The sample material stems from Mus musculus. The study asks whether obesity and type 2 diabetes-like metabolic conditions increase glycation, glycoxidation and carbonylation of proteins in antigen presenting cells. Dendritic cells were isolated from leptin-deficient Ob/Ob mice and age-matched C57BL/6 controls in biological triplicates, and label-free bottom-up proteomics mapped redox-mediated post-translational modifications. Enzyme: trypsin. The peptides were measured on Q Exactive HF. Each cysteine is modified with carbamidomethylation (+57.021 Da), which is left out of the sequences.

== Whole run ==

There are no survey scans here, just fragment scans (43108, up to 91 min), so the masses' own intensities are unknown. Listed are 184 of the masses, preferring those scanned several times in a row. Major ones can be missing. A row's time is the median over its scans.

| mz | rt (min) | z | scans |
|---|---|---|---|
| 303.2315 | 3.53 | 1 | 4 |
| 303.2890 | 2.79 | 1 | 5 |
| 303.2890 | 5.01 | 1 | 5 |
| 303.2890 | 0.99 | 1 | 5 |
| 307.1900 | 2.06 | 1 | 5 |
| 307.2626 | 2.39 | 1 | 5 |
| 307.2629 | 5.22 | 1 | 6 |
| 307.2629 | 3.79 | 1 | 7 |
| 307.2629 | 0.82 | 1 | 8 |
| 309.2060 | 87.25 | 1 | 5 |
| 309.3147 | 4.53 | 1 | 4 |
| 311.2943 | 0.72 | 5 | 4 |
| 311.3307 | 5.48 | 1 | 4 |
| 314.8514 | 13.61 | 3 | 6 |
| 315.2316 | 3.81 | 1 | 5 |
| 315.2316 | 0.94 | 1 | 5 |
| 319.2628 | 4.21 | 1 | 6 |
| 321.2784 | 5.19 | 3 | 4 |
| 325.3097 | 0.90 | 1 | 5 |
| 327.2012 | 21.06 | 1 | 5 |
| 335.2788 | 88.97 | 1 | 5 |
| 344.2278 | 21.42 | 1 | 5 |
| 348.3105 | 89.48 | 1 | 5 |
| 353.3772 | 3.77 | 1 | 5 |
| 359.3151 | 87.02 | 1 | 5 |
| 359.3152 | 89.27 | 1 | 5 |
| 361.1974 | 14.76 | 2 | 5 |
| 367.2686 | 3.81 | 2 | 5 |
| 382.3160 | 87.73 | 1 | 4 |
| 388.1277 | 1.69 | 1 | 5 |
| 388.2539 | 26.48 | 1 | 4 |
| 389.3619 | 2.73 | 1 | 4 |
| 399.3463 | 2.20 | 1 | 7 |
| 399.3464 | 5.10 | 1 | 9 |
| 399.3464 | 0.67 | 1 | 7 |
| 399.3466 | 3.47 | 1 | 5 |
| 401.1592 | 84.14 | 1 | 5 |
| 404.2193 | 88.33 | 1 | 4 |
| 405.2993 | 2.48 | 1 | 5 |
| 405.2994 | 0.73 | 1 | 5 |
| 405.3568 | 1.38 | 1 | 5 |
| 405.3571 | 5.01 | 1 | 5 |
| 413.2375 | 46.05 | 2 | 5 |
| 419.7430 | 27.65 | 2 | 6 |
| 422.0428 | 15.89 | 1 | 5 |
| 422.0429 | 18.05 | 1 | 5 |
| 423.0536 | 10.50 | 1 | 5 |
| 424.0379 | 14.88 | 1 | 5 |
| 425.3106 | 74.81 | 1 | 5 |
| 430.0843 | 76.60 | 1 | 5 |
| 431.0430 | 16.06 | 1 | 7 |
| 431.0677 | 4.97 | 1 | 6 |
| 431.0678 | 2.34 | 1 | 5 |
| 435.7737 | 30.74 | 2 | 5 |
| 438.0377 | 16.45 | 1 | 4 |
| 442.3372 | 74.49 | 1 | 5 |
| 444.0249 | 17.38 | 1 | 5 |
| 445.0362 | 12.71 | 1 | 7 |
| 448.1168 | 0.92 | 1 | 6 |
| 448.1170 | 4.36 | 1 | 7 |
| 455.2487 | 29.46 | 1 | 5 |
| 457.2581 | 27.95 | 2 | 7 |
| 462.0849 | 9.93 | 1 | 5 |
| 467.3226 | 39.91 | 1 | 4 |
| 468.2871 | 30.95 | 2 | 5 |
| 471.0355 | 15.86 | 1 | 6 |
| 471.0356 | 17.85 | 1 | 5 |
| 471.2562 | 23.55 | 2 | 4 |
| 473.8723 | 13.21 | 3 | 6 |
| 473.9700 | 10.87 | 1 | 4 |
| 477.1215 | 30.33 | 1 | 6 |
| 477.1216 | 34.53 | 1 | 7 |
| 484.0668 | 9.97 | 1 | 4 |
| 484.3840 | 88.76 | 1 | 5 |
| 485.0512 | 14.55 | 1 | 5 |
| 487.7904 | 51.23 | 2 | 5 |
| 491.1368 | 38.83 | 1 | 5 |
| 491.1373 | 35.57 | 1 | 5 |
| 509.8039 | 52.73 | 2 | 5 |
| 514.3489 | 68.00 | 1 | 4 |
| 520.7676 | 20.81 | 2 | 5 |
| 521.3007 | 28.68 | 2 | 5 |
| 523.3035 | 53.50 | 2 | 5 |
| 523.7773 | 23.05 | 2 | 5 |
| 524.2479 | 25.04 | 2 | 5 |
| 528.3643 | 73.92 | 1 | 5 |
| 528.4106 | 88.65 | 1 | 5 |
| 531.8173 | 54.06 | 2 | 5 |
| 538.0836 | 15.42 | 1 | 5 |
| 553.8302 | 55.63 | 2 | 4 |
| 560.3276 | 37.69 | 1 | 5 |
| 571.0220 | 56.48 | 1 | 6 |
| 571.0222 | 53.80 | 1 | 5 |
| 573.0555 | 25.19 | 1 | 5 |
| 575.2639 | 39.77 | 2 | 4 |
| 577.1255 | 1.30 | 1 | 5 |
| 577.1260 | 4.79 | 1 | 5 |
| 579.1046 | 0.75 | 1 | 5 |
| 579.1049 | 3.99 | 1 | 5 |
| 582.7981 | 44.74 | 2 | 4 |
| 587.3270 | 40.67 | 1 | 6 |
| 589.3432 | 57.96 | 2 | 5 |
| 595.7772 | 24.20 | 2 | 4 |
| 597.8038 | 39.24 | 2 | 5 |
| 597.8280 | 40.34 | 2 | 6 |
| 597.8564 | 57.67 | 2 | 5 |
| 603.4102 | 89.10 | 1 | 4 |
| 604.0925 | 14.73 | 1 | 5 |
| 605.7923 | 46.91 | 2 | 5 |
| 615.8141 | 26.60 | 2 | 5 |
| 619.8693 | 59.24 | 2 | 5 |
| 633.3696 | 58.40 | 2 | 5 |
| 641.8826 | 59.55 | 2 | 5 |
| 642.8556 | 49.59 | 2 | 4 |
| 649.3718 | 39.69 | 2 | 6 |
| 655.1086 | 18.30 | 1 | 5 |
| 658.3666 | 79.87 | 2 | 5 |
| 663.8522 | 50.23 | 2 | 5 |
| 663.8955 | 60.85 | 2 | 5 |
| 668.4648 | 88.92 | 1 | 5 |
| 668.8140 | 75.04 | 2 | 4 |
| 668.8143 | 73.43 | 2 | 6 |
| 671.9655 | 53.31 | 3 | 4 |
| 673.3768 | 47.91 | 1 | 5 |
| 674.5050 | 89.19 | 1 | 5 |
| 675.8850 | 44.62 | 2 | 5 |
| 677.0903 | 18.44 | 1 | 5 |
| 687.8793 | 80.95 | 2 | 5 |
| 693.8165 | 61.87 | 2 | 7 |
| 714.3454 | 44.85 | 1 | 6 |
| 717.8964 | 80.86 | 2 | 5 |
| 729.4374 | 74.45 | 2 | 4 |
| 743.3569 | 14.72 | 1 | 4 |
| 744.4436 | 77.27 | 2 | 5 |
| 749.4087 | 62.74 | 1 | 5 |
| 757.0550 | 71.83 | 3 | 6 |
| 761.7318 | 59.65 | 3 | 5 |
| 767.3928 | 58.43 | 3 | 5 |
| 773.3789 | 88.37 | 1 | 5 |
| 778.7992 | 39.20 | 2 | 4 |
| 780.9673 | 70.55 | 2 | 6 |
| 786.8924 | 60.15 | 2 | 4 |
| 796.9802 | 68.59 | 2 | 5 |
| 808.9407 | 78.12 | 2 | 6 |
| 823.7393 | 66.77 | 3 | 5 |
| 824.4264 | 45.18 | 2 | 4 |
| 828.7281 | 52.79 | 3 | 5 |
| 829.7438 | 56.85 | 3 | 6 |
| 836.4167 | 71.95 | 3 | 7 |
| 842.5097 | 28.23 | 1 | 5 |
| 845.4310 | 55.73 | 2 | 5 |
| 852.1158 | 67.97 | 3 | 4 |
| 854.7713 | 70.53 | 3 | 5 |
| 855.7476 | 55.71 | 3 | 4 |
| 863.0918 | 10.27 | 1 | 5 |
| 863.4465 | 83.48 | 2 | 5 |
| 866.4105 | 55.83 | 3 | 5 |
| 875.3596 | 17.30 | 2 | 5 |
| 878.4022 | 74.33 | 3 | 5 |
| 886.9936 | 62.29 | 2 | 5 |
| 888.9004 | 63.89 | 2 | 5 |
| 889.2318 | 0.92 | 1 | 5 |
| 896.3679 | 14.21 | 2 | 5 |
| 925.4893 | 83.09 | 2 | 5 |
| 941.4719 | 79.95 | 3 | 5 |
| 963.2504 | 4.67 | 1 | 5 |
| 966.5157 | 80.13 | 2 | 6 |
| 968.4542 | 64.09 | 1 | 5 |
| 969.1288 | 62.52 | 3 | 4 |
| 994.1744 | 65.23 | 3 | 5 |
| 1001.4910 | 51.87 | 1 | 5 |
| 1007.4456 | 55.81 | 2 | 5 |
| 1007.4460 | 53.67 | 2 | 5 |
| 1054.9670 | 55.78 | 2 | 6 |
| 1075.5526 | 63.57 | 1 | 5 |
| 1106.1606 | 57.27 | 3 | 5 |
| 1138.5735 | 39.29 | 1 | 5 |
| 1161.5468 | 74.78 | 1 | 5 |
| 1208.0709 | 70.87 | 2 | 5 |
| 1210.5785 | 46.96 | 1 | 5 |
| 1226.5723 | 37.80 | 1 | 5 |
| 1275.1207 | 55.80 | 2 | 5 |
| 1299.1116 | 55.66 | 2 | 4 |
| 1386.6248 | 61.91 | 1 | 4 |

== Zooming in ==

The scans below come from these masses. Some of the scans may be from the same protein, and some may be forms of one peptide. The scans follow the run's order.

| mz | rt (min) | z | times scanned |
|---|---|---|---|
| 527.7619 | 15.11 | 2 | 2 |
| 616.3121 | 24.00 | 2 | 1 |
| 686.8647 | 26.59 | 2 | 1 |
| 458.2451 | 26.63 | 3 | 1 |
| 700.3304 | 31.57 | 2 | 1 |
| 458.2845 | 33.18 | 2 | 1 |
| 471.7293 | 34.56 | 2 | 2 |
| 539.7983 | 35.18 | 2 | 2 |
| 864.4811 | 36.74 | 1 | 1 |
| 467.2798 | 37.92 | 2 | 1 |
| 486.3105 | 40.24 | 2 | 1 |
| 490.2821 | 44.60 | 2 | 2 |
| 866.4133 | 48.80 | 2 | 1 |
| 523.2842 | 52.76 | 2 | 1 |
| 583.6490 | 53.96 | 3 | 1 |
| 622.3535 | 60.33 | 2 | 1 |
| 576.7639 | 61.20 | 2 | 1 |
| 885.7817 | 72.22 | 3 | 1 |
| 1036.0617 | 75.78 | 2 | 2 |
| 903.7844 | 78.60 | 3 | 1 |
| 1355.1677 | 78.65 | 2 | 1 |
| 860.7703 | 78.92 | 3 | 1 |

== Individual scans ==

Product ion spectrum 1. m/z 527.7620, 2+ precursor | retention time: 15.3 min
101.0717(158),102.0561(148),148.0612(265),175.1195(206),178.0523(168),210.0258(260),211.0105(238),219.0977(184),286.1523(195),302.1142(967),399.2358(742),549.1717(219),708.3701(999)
Best match: RELPPDQAE [0.99]
Source protein: Alpha-actinin-1 (Actn1, Q7TPR4) (or a close relative)
What each peak is: 708.3701 b(6) | 399.2358 b(3) | 148.0612 y(1) | 286.1523 b(2) | 219.0977 y(2) | 101.0717 Imm-Q | 102.0561 Imm-E

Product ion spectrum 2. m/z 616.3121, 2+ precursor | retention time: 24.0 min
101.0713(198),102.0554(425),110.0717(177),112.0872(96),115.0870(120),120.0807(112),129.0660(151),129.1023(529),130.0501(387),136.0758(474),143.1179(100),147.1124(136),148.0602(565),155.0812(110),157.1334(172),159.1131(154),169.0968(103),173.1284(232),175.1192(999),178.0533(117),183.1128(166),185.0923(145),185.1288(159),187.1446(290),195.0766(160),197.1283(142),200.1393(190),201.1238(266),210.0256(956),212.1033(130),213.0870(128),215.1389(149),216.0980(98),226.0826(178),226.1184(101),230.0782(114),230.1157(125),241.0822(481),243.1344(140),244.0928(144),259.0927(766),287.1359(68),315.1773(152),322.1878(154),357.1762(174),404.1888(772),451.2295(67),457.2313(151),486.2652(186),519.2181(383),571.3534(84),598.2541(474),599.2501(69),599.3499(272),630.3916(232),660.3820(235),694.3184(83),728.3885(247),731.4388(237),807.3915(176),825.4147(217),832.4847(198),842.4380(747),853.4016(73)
Best match: KAGTQIENIEE [0.99]
Source protein: Alpha-actinin-1 (Actn1, Q7TPR4) (or a close relative)
What each peak is: 259.0927 y(2)-H2O | 842.4380 b(8) | 148.0602 y(1) | 102.0554 Imm-E | 130.0501 y(1)-H2O | 599.3499 b(6) | 728.3885 b(7) | 825.4147 b(8)-NH3 | 101.0713 Imm-Q | 200.1393 b(2) | 486.2652 b(5) | 357.1762 IEN internal | 183.1128 b(2)-NH3 | 571.3534 a(6) | 287.1359 GTQ internal

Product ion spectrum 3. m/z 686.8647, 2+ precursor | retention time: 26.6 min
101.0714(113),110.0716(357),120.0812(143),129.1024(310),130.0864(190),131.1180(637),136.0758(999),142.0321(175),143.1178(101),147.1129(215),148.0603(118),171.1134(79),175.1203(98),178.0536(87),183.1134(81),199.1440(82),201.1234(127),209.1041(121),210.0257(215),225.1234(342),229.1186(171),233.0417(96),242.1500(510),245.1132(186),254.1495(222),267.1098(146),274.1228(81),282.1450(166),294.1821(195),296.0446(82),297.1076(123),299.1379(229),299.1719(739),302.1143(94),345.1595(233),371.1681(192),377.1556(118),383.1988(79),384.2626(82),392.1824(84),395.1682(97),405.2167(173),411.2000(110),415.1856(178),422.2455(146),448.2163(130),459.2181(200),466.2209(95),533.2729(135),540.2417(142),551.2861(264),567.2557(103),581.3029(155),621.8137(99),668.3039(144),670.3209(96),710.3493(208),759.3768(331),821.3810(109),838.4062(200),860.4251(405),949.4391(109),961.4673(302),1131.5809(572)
Best match: IQGLTTAHEQFK [0.99]
Source protein: Alpha-actinin-1 (Actn1, Q7TPR4)
What each peak is: 299.1719 b(3) | 1131.5809 y(10) | 242.1500 b(2) | 860.4251 y(7) | 110.0716 Imm-H | 225.1234 b(2)-NH3 | 759.3768 y(6) | 129.1024 y(1)-H2O | 961.4673 y(8) | 551.2861 y(4) | 147.1129 y(1) | 294.1821 y(2) | 130.0864 y(1)-NH3 | 405.2167 y(3)-NH3 | 282.1450 b(3)-NH3 | 267.1098 HE internal | 422.2455 y(3) | 120.0812 Imm-F | 533.2729 y(4)-H2O | 209.1041 AH internal | 377.1556 HEQ-H2O internal | 101.0714 Imm-Q | 411.2000 TTAH internal | 143.1178 GL-CO internal | 621.8137 y(11)-NH3++ | 395.1682 HEQ internal | 171.1134 GL internal

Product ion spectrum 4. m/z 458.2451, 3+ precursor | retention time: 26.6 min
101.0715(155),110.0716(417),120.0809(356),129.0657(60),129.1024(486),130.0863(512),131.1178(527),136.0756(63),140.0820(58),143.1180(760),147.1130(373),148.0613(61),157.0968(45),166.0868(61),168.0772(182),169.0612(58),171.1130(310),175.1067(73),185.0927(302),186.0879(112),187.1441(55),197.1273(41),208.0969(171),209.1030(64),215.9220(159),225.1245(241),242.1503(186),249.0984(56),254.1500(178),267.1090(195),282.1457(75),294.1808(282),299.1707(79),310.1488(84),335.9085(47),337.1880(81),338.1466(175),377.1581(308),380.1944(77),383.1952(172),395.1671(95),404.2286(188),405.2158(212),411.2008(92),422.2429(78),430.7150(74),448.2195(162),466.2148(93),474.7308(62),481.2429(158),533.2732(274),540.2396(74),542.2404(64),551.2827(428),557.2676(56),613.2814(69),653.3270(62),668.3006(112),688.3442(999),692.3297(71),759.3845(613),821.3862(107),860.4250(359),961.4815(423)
The same neutral mass as scan 3, at another charge and at about the same time. Shared peaks include scan 3's b(3), y(1), y(2), y(3), y(4), y(6), y(7) and y(8).
Best match: IQGLTTAHEQFK [0.99]
Source protein: Alpha-actinin-1 (Actn1, Q7TPR4)
What each peak is: 688.3442 y(5) | 143.1180 GL-CO internal | 759.3845 y(6) | 130.0863 y(1)-NH3 | 129.1024 y(1)-H2O | 551.2827 y(4) | 961.4815 y(8) | 110.0716 Imm-H | 147.1130 y(1) | 860.4250 y(7) | 120.0809 Imm-F | 171.1130 GL internal | 377.1581 HEQ-H2O internal | 294.1808 y(2) | 533.2732 y(4)-H2O | 225.1245 b(2)-NH3 | 405.2158 y(3)-NH3 | 267.1090 HE internal | 404.2286 y(3)-H2O | 242.1503 b(2) | 338.1466 AHE internal | 481.2429 y(8)++ | 101.0715 Imm-Q | 186.0879 QG internal | 395.1671 HEQ internal | 411.2008 TTAH internal | 310.1488 TAH internal | 299.1707 b(3) | 422.2429 y(3) | 380.1944 y(6)++ | 282.1457 b(3)-NH3 | 430.7150 y(7)++ | 209.1030 AH internal | 542.2404 HEQF internal | 249.0984 HE-H2O internal

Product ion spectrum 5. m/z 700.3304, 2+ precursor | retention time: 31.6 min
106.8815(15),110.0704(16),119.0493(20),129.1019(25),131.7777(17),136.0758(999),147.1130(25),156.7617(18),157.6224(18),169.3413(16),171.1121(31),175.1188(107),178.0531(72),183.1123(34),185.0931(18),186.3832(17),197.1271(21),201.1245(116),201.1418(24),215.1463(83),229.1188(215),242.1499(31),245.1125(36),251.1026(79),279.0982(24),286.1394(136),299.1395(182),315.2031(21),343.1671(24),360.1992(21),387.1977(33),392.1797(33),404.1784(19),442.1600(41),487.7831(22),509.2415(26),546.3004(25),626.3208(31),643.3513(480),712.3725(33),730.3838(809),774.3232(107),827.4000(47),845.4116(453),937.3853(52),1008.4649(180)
Best match: LDYYDSPSVNAR [0.99]
Source protein: Alpha-actinin-1 (Actn1, Q7TPR4)
What each peak is: 136.0758 Imm-Y | 730.3838 y(7) | 643.3513 y(6) | 845.4116 y(8) | 229.1188 b(2) | 1008.4649 y(9) | 201.1245 a(2) | 175.1188 y(1) | 251.1026 DY-CO internal | 827.4000 y(8)-H2O | 442.1600 DYY internal | 712.3725 y(7)-H2O | 392.1797 b(3) | 626.3208 y(6)-NH3 | 546.3004 y(5) | 279.0982 DY internal | 360.1992 y(3) | 185.0931 SP internal

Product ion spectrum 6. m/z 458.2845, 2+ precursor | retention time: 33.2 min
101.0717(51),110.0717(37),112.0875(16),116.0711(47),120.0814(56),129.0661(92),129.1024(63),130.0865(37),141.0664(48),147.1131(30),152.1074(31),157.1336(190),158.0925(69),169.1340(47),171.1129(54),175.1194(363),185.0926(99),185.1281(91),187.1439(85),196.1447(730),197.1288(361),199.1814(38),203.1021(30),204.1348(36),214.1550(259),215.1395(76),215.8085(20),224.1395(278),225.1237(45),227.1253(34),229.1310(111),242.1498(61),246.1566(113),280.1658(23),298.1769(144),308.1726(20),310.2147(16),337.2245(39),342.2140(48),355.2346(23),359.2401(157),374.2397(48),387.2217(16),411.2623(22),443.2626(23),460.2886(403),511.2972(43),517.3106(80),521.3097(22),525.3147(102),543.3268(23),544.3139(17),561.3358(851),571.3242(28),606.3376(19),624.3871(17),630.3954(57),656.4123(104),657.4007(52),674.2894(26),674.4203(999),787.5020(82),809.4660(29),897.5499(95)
Best match: QLLTTIAR [0.99]
Source protein: Alpha-actinin-1 (Actn1, Q7TPR4) (or a close relative)
What each peak is: 674.4203 y(6) | 561.3358 y(5) | 460.2886 y(4) | 175.1194 y(1) | 197.1288 LT-H2O internal | 224.1395 b(2)-H2O | 214.1550 a(2) | 157.1336 IA-CO internal | 359.2401 y(3) | 246.1566 y(2) | 229.1310 y(2)-NH3 | 656.4123 y(6)-H2O | 185.0926 TT-H2O internal | 185.1281 IA internal | 187.1439 LT-CO internal | 787.5020 y(7) | 215.1395 LT internal | 158.0925 y(1)-NH3 | 242.1498 b(2) | 101.0717 a(1) | 342.2140 y(3)-NH3 | 225.1237 b(2)-NH3 | 337.2245 b(3)-H2O | 203.1021 TT internal | 355.2346 b(3) | 443.2626 y(4)-NH3 | 543.3268 y(5)-H2O | 544.3139 y(5)-NH3 | 387.2217 TTIA internal | 112.0875 Imm-R-NH3

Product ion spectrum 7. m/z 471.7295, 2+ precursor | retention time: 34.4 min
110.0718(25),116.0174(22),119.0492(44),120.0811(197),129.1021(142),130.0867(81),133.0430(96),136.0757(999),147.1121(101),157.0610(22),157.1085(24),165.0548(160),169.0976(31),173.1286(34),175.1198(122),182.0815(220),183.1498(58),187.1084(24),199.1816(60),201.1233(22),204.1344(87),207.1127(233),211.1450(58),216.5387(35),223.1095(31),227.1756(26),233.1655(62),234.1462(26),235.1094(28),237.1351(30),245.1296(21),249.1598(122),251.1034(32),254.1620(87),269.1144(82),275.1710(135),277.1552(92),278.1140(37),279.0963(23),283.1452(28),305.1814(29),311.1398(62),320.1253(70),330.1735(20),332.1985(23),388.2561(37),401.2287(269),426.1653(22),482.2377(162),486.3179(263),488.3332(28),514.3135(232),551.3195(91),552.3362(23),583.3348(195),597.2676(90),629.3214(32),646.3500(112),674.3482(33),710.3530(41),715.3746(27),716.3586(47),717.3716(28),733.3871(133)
Best match: RPFICSY [0.95]
Source protein: Bone marrow proteoglycan (Prg2, Q61878)
What each peak is: 136.0757 Imm-Y | 401.2287 b(3) | 486.3179 a(4) | 514.3135 b(4) | 182.0815 y(1) | 120.0811 Imm-F | 646.3500 a(5) | 133.0430 Imm-C(cam) | 254.1620 b(2) | 269.1144 y(2) | 674.3482 b(5) | 251.1034 y(2)-H2O | 237.1351 b(2)-NH3

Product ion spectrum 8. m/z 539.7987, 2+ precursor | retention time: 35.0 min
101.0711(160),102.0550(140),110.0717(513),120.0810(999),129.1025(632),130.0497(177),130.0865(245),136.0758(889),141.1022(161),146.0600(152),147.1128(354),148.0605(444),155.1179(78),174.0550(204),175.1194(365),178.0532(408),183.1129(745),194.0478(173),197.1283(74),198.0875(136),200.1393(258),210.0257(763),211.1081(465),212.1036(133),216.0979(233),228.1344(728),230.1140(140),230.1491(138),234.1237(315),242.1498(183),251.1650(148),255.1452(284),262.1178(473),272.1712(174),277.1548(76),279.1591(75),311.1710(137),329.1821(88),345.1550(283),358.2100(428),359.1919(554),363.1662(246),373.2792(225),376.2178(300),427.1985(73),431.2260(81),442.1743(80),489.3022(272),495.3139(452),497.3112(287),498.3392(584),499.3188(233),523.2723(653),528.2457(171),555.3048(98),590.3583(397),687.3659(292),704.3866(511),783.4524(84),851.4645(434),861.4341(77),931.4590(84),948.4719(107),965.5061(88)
Best match: INFNTLQTK [0.99]
Source protein: Alpha-actinin-1 (Actn1, Q7TPR4) (or a close relative)
What each peak is: 120.0810 Imm-F | 228.1344 b(2) | 129.1025 y(1)-H2O | 359.1919 y(3)-NH3 | 704.3866 y(6) | 211.1081 b(2)-NH3 | 851.4645 y(7) | 358.2100 y(3)-H2O | 590.3583 y(5) | 147.1128 y(1) | 376.2178 y(3) | 687.3659 y(6)-NH3 | 345.1550 FNT-H2O internal | 489.3022 y(4) | 200.1393 a(2) | 363.1662 FNT internal | 130.0865 y(1)-NH3 | 101.0711 Imm-Q | 230.1491 y(2)-H2O | 311.1710 NTL-H2O internal | 948.4719 y(8)-NH3 | 965.5061 y(8) | 329.1821 NTL internal

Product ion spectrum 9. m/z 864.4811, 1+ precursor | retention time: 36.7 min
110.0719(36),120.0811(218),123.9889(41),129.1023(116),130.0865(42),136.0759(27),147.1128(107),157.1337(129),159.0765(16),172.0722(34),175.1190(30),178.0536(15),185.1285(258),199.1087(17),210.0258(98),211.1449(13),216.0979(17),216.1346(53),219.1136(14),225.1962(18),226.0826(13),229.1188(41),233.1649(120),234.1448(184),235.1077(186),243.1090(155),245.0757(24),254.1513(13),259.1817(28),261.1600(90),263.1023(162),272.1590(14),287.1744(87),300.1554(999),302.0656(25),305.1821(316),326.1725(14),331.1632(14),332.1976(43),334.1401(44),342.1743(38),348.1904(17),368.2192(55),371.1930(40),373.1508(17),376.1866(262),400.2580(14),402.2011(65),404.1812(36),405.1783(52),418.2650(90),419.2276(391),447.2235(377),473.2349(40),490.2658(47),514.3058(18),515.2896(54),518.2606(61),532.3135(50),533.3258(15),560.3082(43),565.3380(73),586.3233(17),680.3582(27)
Best match: ALDFIASK [0.99]
Source protein: Alpha-actinin-1 (Actn1, Q7TPR4) (or a close relative)
What each peak is: 300.1554 b(3) | 419.2276 a(4) | 447.2235 b(4) | 305.1821 y(3) | 376.1866 LDF internal | 185.1285 b(2) | 120.0811 Imm-F | 235.1077 DF-CO internal | 234.1448 y(2) | 263.1023 DF internal | 157.1337 a(2) | 233.1649 FI-CO internal | 129.1023 y(1)-H2O | 147.1128 y(1) | 261.1600 FI internal | 418.2650 y(4) | 565.3380 y(5) | 216.1346 y(2)-H2O | 532.3135 a(5) | 332.1976 FIA internal | 560.3082 b(5) | 229.1188 LD internal | 680.3582 y(6) | 159.0765 AS internal | 400.2580 y(4)-H2O | 272.1590 a(3)

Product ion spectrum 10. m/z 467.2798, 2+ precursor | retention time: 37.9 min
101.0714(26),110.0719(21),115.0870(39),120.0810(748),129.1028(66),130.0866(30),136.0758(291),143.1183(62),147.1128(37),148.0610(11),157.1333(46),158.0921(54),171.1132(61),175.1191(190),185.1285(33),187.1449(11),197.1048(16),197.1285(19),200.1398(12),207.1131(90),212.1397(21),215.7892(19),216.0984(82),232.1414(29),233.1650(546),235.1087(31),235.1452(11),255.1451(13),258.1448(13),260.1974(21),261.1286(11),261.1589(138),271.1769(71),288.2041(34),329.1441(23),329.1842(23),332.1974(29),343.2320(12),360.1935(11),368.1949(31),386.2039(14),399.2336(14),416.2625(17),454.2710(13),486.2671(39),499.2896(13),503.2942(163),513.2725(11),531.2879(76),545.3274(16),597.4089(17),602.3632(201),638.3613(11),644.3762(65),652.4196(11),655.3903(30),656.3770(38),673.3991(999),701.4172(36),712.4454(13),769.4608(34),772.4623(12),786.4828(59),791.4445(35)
Best match: FIAVSQLR [0.99]
Source protein: Lon protease homolog, mitochondrial (Lonp1, Q8CGK3)
What each peak is: 673.3991 y(6) | 120.0810 Imm-F | 233.1650 a(2) | 602.3632 y(5) | 175.1191 y(1) | 503.2942 y(4) | 261.1589 b(2) | 216.0984 SQ internal | 271.1769 y(2)-NH3 | 143.1183 AV-CO internal | 171.1132 AV internal | 786.4828 y(7) | 158.0921 y(1)-NH3 | 157.1333 IA-CO internal | 486.2671 y(4)-NH3 | 656.3770 y(6)-NH3 | 288.2041 y(2) | 769.4608 y(7)-NH3 | 185.1285 IA internal | 655.3903 y(6)-H2O | 332.1974 b(3) | 101.0714 Imm-Q | 329.1842 SQL internal | 416.2625 y(3) | 399.2336 y(3)-NH3 | 386.2039 AVSQ internal | 258.1448 AVS internal

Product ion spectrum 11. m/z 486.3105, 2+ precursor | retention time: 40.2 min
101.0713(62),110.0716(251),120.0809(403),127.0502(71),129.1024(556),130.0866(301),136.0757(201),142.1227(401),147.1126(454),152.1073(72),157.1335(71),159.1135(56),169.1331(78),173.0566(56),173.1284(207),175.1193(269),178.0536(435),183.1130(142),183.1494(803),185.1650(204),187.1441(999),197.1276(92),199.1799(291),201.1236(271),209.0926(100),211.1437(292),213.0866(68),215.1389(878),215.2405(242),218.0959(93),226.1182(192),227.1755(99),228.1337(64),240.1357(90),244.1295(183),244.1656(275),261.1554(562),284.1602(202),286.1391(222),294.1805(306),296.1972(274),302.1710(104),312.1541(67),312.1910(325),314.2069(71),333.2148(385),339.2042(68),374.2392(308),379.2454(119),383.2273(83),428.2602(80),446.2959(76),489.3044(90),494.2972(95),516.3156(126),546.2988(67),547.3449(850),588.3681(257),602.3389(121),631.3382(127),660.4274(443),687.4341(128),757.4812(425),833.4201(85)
Best match: ITPITISVK [0.99]
Source protein: Acetyl-CoA acetyltransferase, mitochondrial (Acat1, Q8QZT1)
What each peak is: 187.1441 a(2) | 215.1389 b(2) | 547.3449 y(5) | 129.1024 y(1)-H2O | 147.1126 y(1) | 660.4274 y(6) | 757.4812 y(7) | 333.2148 y(3) | 312.1910 b(3) | 294.1805 b(3)-H2O | 130.0866 y(1)-NH3 | 284.1602 TIS-H2O internal | 379.2454 y(7)++ | 302.1710 TIS internal | 197.1276 b(2)-H2O | 446.2959 y(4)

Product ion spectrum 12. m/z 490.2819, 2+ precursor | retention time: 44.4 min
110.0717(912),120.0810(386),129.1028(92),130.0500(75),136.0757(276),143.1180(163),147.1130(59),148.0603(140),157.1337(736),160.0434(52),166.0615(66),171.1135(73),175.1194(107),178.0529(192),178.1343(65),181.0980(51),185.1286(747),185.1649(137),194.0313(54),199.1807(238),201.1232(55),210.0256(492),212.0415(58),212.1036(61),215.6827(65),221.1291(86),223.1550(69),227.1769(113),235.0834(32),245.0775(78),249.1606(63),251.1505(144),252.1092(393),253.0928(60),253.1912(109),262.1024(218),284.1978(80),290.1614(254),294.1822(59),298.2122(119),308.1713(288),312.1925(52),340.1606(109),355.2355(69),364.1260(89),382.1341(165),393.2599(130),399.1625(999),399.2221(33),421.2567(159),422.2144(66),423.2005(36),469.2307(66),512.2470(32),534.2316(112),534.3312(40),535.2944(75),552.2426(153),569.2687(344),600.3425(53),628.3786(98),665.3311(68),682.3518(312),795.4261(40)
Best match: LAILGIHNE [0.99]
Source protein: Alpha-actinin-1 (Actn1, Q7TPR4)
What each peak is: 399.1625 y(3) | 110.0717 Imm-H | 185.1286 b(2) | 157.1337 a(2) | 252.1092 HN internal | 569.2687 y(5) | 682.3518 y(6) | 308.1713 GIH internal | 199.1807 IL-CO internal | 262.1024 y(2) | 382.1341 y(3)-NH3 | 143.1180 LG-CO internal | 421.2567 LGIH internal | 552.2426 y(5)-NH3 | 251.1505 IH internal | 148.0603 y(1) | 298.2122 b(3) | 227.1769 IL internal | 284.1978 ILG internal | 245.0775 y(2)-NH3 | 130.0500 y(1)-H2O | 171.1135 LG internal | 355.2355 AILG internal | 223.1550 IH-CO internal | 665.3311 y(6)-NH3 | 422.2144 GIHN internal | 512.2470 y(4)

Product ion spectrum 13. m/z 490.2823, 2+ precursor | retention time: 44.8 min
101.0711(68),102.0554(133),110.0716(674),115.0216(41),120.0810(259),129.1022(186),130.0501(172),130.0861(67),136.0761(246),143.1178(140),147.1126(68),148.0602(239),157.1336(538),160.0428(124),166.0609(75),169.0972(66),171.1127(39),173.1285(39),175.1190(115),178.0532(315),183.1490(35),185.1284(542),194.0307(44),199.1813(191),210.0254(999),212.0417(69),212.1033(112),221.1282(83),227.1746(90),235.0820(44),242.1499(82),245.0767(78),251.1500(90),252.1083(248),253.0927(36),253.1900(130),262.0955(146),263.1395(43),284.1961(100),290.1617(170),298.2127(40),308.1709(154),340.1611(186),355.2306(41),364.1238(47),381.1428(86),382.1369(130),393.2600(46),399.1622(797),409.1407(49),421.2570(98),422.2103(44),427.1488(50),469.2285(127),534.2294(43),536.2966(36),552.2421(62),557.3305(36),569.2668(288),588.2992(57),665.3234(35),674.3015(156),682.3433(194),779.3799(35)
The same precursor as scan 12 and at about the same time. Shared peaks include scan 12's b(2), b(3), y(1), y(3) and y(5).
Best match: LAILGIHNE [0.95]
Source protein: Alpha-actinin-1 (Actn1, Q7TPR4)
What each peak is: 399.1622 y(3) | 110.0716 Imm-H | 185.1284 b(2) | 157.1336 a(2) | 569.2668 y(5) | 148.0602 y(1) | 130.0501 y(1)-H2O | 308.1709 GIH internal | 102.0554 Imm-E | 382.1369 y(3)-NH3 | 284.1961 ILG internal | 421.2570 LGIH internal | 245.0767 y(2)-NH3 | 552.2421 y(5)-NH3 | 355.2306 AILG internal | 298.2127 b(3) | 665.3234 y(6)-NH3

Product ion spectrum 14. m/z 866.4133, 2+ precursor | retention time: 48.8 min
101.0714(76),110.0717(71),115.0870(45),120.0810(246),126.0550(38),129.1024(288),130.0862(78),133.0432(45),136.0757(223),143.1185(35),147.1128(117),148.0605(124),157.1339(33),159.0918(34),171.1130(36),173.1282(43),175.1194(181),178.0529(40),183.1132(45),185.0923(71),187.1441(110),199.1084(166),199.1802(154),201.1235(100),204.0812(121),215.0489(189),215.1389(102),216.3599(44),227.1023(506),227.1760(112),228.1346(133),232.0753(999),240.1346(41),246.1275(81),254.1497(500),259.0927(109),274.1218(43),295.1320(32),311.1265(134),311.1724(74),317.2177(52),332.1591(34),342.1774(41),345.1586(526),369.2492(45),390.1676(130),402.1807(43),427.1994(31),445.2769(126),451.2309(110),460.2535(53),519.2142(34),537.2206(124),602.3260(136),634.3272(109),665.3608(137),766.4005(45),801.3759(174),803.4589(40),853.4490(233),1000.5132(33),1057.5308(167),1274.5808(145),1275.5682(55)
Best match: ACLIGCGFSTGYGAAVK [0.99]
Source protein: All-trans-retinol dehydrogenase [NAD(+)] ADH7 (Adh7, Q64437)
What each peak is: 232.0753 b(2) | 345.1586 b(3) | 129.1024 y(1)-H2O | 120.0810 Imm-F | 853.4490 y(9) | 136.0757 Imm-Y | 1057.5308 y(11) | 1274.5808 y(13) | 665.3608 y(7) | 445.2769 y(5) | 204.0812 a(2) | 147.1128 y(1) | 130.0862 y(1)-NH3 | 317.2177 y(3) | 766.4005 y(8) | 133.0432 Imm-C(cam) | 1000.5132 y(10)

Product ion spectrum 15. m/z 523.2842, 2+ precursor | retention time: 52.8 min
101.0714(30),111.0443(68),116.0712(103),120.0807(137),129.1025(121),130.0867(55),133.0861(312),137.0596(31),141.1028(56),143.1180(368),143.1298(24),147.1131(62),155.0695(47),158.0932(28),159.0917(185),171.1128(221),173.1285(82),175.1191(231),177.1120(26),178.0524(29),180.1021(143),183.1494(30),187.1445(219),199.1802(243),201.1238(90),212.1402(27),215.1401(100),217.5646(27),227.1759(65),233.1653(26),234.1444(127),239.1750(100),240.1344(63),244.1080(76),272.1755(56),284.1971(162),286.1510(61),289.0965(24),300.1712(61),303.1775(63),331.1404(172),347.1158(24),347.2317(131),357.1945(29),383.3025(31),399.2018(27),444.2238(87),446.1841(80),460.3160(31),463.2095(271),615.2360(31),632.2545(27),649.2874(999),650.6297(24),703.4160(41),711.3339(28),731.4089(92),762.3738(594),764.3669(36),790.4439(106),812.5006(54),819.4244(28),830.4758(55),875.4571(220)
Best match: GLLLWCQR [0.99]
Source protein: Alpha-actinin-1 (Actn1, Q7TPR4) (or a close relative)
What each peak is: 649.2874 y(4) | 762.3738 y(5) | 143.1180 a(2) | 463.2095 y(3) | 199.1802 LL-CO internal | 175.1191 y(1) | 171.1128 b(2) | 875.4571 y(6) | 159.0917 Imm-W | 284.1971 b(3) | 446.1841 y(3)-NH3 | 227.1759 LL internal | 303.1775 y(2) | 300.1712 LW internal | 286.1510 y(2)-NH3 | 272.1755 LW-CO internal | 101.0714 Imm-Q | 158.0932 y(1)-NH3 | 289.0965 CQ internal | 347.1158 WC internal

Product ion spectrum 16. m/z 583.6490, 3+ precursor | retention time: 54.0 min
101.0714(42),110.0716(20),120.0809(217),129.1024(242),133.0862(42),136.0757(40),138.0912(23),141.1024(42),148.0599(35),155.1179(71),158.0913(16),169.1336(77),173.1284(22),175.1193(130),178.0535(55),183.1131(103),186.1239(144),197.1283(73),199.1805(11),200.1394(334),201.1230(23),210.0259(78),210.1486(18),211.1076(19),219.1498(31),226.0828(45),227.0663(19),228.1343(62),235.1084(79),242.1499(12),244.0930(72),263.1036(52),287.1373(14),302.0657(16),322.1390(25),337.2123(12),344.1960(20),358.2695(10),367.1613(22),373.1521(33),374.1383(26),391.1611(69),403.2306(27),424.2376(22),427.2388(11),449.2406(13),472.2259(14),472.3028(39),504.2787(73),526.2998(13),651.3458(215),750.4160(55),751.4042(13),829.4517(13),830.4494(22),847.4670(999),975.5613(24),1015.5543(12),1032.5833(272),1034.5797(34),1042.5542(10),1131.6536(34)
Best match: NLQDFVGKPVFTVER [0.99]
Source protein: Lon protease homolog, mitochondrial (Lonp1, Q8CGK3)
What each peak is: 847.4670 y(7) | 200.1394 a(2) | 1032.5833 y(9) | 120.0809 Imm-F | 651.3458 y(5) | 186.1239 GK internal | 175.1193 y(1) | 183.1131 TV-H2O internal | 235.1084 DF-CO internal | 169.1336 PV-CO internal | 504.2787 y(4) | 197.1283 PV internal | 244.0930 QD internal | 391.1611 QDF internal | 228.1343 b(2) | 750.4160 y(6) | 263.1036 DF internal | 101.0714 Imm-Q | 1131.6536 y(10) | 403.2306 y(3) | 975.5613 y(8) | 201.1230 TV internal | 424.2376 y(7)++ | 173.1284 TV-CO internal | 830.4494 y(7)-NH3 | 344.1960 PVF internal | 211.1076 b(2)-NH3 | 158.0913 y(1)-NH3 | 287.1373 y(2)-NH3 | 829.4517 y(7)-H2O | 1015.5543 y(9)-NH3 | 242.1499 LQ internal

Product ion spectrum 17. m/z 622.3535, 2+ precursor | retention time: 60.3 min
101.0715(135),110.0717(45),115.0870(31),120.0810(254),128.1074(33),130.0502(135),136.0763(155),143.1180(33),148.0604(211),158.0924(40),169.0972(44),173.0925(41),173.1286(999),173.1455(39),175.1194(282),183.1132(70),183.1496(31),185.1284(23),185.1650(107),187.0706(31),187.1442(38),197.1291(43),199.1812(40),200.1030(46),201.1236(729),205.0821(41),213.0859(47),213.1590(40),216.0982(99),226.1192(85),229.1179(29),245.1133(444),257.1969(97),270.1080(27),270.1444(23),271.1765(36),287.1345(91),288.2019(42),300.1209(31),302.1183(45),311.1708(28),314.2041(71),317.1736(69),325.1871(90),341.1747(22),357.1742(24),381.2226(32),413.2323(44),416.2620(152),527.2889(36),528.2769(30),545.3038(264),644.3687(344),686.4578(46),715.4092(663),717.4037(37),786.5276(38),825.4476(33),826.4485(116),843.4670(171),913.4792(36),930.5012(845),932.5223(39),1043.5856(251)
Best match: SLLSQAVEQLR [0.99]
Source protein: Pleckstrin homology domain-containing family O member 2 (Plekho2, Q8K124)
What each peak is: 173.1286 a(2) | 930.5012 y(8) | 201.1236 b(2) | 715.4092 y(6) | 644.3687 y(5) | 175.1194 y(1) | 545.3038 y(4) | 1043.5856 y(9) | 843.4670 y(7) | 416.2620 y(3) | 101.0715 Imm-Q | 826.4485 y(7)-NH3 | 216.0982 SQ internal | 287.1345 SQA internal | 314.2041 b(3) | 183.1132 b(2)-H2O | 200.1030 QA internal | 413.2323 y(7)-H2O++ | 288.2019 y(2) | 158.0924 y(1)-NH3 | 271.1765 y(2)-NH3 | 527.2889 y(4)-H2O | 913.4792 y(8)-NH3 | 528.2769 y(4)-NH3 | 229.1179 VE internal | 357.1742 VEQ internal

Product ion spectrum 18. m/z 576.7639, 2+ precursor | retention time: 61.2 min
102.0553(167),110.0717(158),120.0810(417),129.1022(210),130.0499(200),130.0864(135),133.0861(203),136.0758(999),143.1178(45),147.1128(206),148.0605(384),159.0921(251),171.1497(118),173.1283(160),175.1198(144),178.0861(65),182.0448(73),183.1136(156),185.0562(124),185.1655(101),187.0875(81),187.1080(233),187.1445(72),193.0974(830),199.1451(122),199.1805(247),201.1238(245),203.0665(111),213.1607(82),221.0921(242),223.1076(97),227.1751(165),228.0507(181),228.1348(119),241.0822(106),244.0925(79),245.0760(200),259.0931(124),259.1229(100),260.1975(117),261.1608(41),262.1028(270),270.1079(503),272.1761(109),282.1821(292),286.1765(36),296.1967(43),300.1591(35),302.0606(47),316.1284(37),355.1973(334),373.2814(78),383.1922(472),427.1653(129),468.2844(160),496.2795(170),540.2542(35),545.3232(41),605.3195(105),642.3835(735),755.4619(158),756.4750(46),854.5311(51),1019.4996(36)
Best match: none found

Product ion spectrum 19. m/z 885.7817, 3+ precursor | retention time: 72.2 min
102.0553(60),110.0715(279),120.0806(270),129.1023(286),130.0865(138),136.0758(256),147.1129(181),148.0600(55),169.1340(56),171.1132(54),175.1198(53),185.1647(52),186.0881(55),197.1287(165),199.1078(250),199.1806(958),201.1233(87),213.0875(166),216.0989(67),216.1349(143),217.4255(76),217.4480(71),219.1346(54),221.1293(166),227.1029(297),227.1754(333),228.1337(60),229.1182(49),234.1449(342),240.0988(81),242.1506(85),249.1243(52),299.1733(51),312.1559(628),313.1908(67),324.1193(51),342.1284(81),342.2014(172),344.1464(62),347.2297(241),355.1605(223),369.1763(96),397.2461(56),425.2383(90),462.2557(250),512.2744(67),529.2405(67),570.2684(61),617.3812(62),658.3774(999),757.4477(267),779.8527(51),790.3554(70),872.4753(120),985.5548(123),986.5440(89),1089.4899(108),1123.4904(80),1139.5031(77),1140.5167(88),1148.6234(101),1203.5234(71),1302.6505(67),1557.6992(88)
Best match: LLDPEQNANFLDHYLDVPVDLSK [0.99]
Source protein: Lon protease homolog, mitochondrial (Lonp1, Q8CGK3)
What each peak is: 658.3774 y(6) | 199.1806 a(2) | 312.1559 DVP internal | 234.1449 y(2) | 227.1754 b(2) | 227.1029 PE internal | 129.1023 y(1)-H2O | 110.0715 Imm-H | 120.0806 Imm-F | 757.4477 y(7) | 136.0758 Imm-Y | 199.1078 PE-CO internal | 462.2557 y(4) | 347.2297 y(3) | 355.1605 PEQ internal | 147.1129 y(1) | 342.2014 b(3) | 213.0875 DP internal | 197.1287 VP internal | 216.1349 y(2)-H2O | 130.0865 y(1)-NH3 | 985.5548 y(9) | 872.4753 y(8) | 1148.6234 y(10) | 425.2383 LDVP internal | 201.1233 LS internal | 342.1284 DPE internal | 512.2744 PVDLS internal | 529.2405 LDHY internal | 102.0553 Imm-E | 169.1340 VP-CO internal | 186.0881 NA internal | 324.1193 DPE-H2O internal | 229.1182 LD internal

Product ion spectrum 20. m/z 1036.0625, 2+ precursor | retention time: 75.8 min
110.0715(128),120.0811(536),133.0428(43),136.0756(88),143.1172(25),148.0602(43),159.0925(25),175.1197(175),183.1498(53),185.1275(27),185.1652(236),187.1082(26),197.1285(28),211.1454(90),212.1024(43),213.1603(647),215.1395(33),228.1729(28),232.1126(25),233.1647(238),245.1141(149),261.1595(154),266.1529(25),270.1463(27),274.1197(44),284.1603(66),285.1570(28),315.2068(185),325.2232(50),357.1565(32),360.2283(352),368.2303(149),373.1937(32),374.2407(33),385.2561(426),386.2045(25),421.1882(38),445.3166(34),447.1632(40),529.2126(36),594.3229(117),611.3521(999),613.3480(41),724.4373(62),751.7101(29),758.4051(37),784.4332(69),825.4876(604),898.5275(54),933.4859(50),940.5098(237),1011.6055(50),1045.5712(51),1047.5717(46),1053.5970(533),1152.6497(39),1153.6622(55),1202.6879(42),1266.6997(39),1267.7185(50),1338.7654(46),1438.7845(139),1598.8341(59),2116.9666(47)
Best match: VLFICTANVIDTIPEPLR [0.99]
Source protein: Lon protease homolog, mitochondrial (Lonp1, Q8CGK3)
What each peak is: 611.3521 y(5) | 213.1603 b(2) | 825.4876 y(7) | 120.0811 Imm-F | 1053.5970 y(9) | 385.2561 y(3) | 360.2283 b(3) | 233.1647 LF-CO internal | 940.5098 y(8) | 185.1652 a(2) | 175.1197 y(1) | 261.1595 LF internal | 368.2303 y(3)-NH3 | 1438.7845 y(13) | 594.3229 y(5)-NH3 | 211.1454 IP internal | 724.4373 y(6) | 1598.8341 y(14) | 183.1498 IP-CO internal | 133.0428 Imm-C(cam) | 447.1632 CTAN internal | 1266.6997 y(11) | 421.1882 FIC internal | 215.1395 TI internal | 285.1570 ANV internal | 197.1285 TI-H2O internal | 386.2045 TANV internal

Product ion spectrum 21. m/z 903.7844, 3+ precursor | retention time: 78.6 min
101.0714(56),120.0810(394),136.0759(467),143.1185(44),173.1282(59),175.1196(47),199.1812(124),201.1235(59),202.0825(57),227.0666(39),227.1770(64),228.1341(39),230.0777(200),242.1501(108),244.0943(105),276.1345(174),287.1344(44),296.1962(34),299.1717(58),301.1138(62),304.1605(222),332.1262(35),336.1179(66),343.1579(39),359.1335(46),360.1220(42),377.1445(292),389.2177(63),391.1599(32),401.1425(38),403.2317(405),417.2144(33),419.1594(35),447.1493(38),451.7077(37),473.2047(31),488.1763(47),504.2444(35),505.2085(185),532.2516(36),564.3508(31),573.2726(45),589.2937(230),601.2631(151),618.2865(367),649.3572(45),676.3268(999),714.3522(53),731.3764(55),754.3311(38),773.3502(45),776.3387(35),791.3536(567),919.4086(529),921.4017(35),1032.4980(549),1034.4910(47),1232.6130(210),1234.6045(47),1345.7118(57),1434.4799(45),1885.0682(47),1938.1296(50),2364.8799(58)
Best match: NDFQLIGIQDGYLSLLQDSGEVRE [0.99]
Source protein: Eukaryotic translation initiation factor 5A-1 (Eif5a, P63242)
What each peak is: 676.3268 y(6) | 791.3536 y(7) | 1032.4980 y(9) | 919.4086 y(8) | 136.0759 Imm-Y | 403.2317 y(3) | 120.0810 Imm-F | 618.2865 b(5) | 377.1445 b(3) | 589.2937 y(5) | 304.1605 y(2) | 1232.6130 y(11) | 230.0777 b(2) | 505.2085 b(4) | 276.1345 FQ internal | 601.2631 b(5)-NH3 | 199.1812 LI-CO internal | 242.1501 QL internal | 244.0943 QD internal | 336.1179 DGY internal | 227.1770 LI internal | 389.2177 FQL internal | 301.1138 QDG internal | 201.1235 LS internal | 173.1282 LS-CO internal | 299.1717 GIQ internal | 202.0825 a(2) | 1345.7118 y(12) | 101.0714 Imm-Q | 731.3764 b(6) | 714.3522 b(6)-NH3 | 488.1763 b(4)-NH3 | 359.1335 b(3)-H2O | 773.3502 y(7)-H2O | 287.1344 y(2)-NH3 | 360.1220 b(3)-NH3 | 504.2444 DFQL internal | 391.1599 DFQ internal

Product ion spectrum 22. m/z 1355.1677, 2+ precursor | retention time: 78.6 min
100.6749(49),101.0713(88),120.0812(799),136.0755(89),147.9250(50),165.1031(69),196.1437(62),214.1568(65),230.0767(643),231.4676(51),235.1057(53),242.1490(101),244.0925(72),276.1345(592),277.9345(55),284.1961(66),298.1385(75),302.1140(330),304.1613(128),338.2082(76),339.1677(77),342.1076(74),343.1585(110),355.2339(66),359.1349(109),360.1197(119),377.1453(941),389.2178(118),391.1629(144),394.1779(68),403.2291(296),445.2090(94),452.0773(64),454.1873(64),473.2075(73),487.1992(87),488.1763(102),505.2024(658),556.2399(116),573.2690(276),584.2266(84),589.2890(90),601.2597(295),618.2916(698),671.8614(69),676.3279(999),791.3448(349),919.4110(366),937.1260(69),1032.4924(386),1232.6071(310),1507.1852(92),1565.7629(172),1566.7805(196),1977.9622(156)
The same neutral mass as scan 21, at another charge and at about the same time. The peaks in common include scan 21's y(2), y(3), y(5), y(6), y(7), y(8), y(9) and y(11).
Best match: NDFQLIGIQDGYLSLLQDSGEVRE [0.99]
Source protein: Eukaryotic translation initiation factor 5A-1 (Eif5a, P63242)
What each peak is: 676.3279 y(6) | 377.1453 b(3) | 120.0812 Imm-F | 618.2916 b(5) | 505.2024 b(4) | 230.0767 b(2) | 276.1345 FQ internal | 1032.4924 y(9) | 919.4110 y(8) | 791.3448 y(7) | 1232.6071 y(11) | 403.2291 y(3) | 601.2597 b(5)-NH3 | 1565.7629 y(14) | 391.1629 DFQ internal | 304.1613 y(2) | 360.1197 b(3)-NH3 | 389.2178 FQL internal | 359.1349 b(3)-H2O | 488.1763 b(4)-NH3 | 242.1490 QL internal | 589.2890 y(5) | 136.0755 Imm-Y | 101.0713 Imm-Q | 244.0925 QD internal | 355.2339 QLI internal | 284.1961 LIG internal | 214.1568 QL-CO internal

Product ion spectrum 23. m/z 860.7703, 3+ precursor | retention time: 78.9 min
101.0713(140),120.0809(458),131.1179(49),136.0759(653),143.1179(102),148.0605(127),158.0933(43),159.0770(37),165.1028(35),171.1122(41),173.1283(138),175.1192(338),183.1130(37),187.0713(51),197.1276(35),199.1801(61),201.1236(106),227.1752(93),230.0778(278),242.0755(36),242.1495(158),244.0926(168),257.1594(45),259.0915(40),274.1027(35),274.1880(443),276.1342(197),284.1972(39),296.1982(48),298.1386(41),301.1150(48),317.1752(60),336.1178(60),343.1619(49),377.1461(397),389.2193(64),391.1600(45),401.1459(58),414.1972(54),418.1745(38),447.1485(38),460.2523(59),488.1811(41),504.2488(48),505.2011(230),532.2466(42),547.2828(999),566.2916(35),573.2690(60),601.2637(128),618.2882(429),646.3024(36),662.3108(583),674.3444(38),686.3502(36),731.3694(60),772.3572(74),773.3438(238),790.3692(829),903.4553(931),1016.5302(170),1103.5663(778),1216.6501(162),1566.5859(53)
Against scan 22, this peptide measures about 129.03 Da lighter. Shared peaks include that scan's b(2), b(3), b(4) and b(5). Shifted by that mass: that scan's y(5) to 460.2523 (y(4) here), y(6) to 547.2828 (y(5) here), y(7) to 662.3108 (y(6) here), y(8) to 790.3692 (y(7) here), y(9) to 903.4553 (y(8) here).
Best match: NDFQLIGIQDGYLSLLQDSGEVR [0.99]
Source protein: Eukaryotic translation initiation factor 5A-1 (Eif5a, P63242)
What each peak is: 547.2828 y(5) | 903.4553 y(8) | 790.3692 y(7) | 1103.5663 y(10) | 136.0759 Imm-Y | 662.3108 y(6) | 120.0809 Imm-F | 274.1880 y(2) | 618.2882 b(5) | 377.1461 b(3) | 175.1192 y(1) | 230.0778 b(2) | 773.3438 y(7)-NH3 | 505.2011 b(4) | 276.1342 FQ internal | 1016.5302 y(9) | 244.0926 QD internal | 1216.6501 y(11) | 242.1495 QL internal | 101.0713 Imm-Q | 173.1283 LS-CO internal | 601.2637 b(5)-NH3 | 201.1236 LS internal | 143.1179 IG-CO internal | 227.1752 LI internal | 772.3572 y(7)-H2O | 389.2193 FQL internal | 199.1801 LI-CO internal | 731.3694 b(6) | 336.1178 DGY internal | 460.2523 y(4) | 414.1972 GIQD internal | 187.0713 GE internal | 504.2488 DFQL internal | 301.1150 QDG internal | 391.1600 DFQ internal | 257.1594 y(2)-NH3 | 158.0933 y(1)-NH3 | 171.1122 IG internal | 488.1811 b(4)-NH3 | 284.1972 LIG internal | 183.1130 LS-H2O internal | 159.0770 GE-CO internal | 274.1027 SGE internal

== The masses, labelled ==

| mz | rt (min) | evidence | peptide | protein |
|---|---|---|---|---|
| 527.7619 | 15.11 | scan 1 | RELPPDQAE | Actn1 (or a close relative) |
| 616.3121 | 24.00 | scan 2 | KAGTQIENIEE | Actn1 (or a close relative) |
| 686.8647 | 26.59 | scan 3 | IQGLTTAHEQFK | Actn1 |
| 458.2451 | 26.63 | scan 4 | IQGLTTAHEQFK | Actn1 |
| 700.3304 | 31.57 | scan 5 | LDYYDSPSVNAR | Actn1 |
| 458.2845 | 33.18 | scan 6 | QLLTTIAR | Actn1 (or a close relative) |
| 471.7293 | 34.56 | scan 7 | RPFICSY | Prg2 |
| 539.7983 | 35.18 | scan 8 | INFNTLQTK | Actn1 (or a close relative) |
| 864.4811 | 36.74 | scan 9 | ALDFIASK | Actn1 (or a close relative) |
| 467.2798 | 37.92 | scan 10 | FIAVSQLR | Lonp1 |
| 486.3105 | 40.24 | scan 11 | ITPITISVK | Acat1 |
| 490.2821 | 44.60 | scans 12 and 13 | LAILGIHNE | Actn1 |
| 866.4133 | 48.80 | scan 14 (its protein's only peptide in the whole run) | ACLIGCGFSTGYGAAVK | Adh7 (rests on one peptide) |
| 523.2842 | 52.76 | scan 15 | GLLLWCQR | Actn1 (or a close relative) |
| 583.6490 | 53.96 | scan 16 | NLQDFVGKPVFTVER | Lonp1 |
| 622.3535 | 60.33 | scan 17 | SLLSQAVEQLR | Plekho2 |
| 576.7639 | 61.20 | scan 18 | no label | - |
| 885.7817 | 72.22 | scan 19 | LLDPEQNANFLDHYLDVPVDLSK | Lonp1 |
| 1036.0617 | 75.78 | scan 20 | VLFICTANVIDTIPEPLR | Lonp1 |
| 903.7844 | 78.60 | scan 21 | NDFQLIGIQDGYLSLLQDSGEVRE | Eif5a |
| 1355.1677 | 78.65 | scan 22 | NDFQLIGIQDGYLSLLQDSGEVRE | Eif5a |
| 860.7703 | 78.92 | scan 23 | NDFQLIGIQDGYLSLLQDSGEVR | Eif5a |

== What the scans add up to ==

- Scans 1, 2, 3, 4, 5, 6, 8, 9, 12, 13 and 15: 9 peptides of Alpha-actinin-1 (Actn1, Q7TPR4). These scans cover residues 47-57, 96-103, 149-156, 336-344, 464-475, 544-555, 566-574, 719-726 and 850-858 of its 892 residues. 6 of the peptides could also come from a close relative.
- Scans 10, 16, 19 and 20: 4 peptides of Lon protease homolog, mitochondrial (Lonp1, Q8CGK3). These scans cover residues 493-500, 599-639 and 730-744 of its 949 residues.
- Scans 21, 22 and 23: 2 peptides of Eukaryotic translation initiation factor 5A-1 (Eif5a, P63242). These scans cover residues 87-110 of its 154 residues.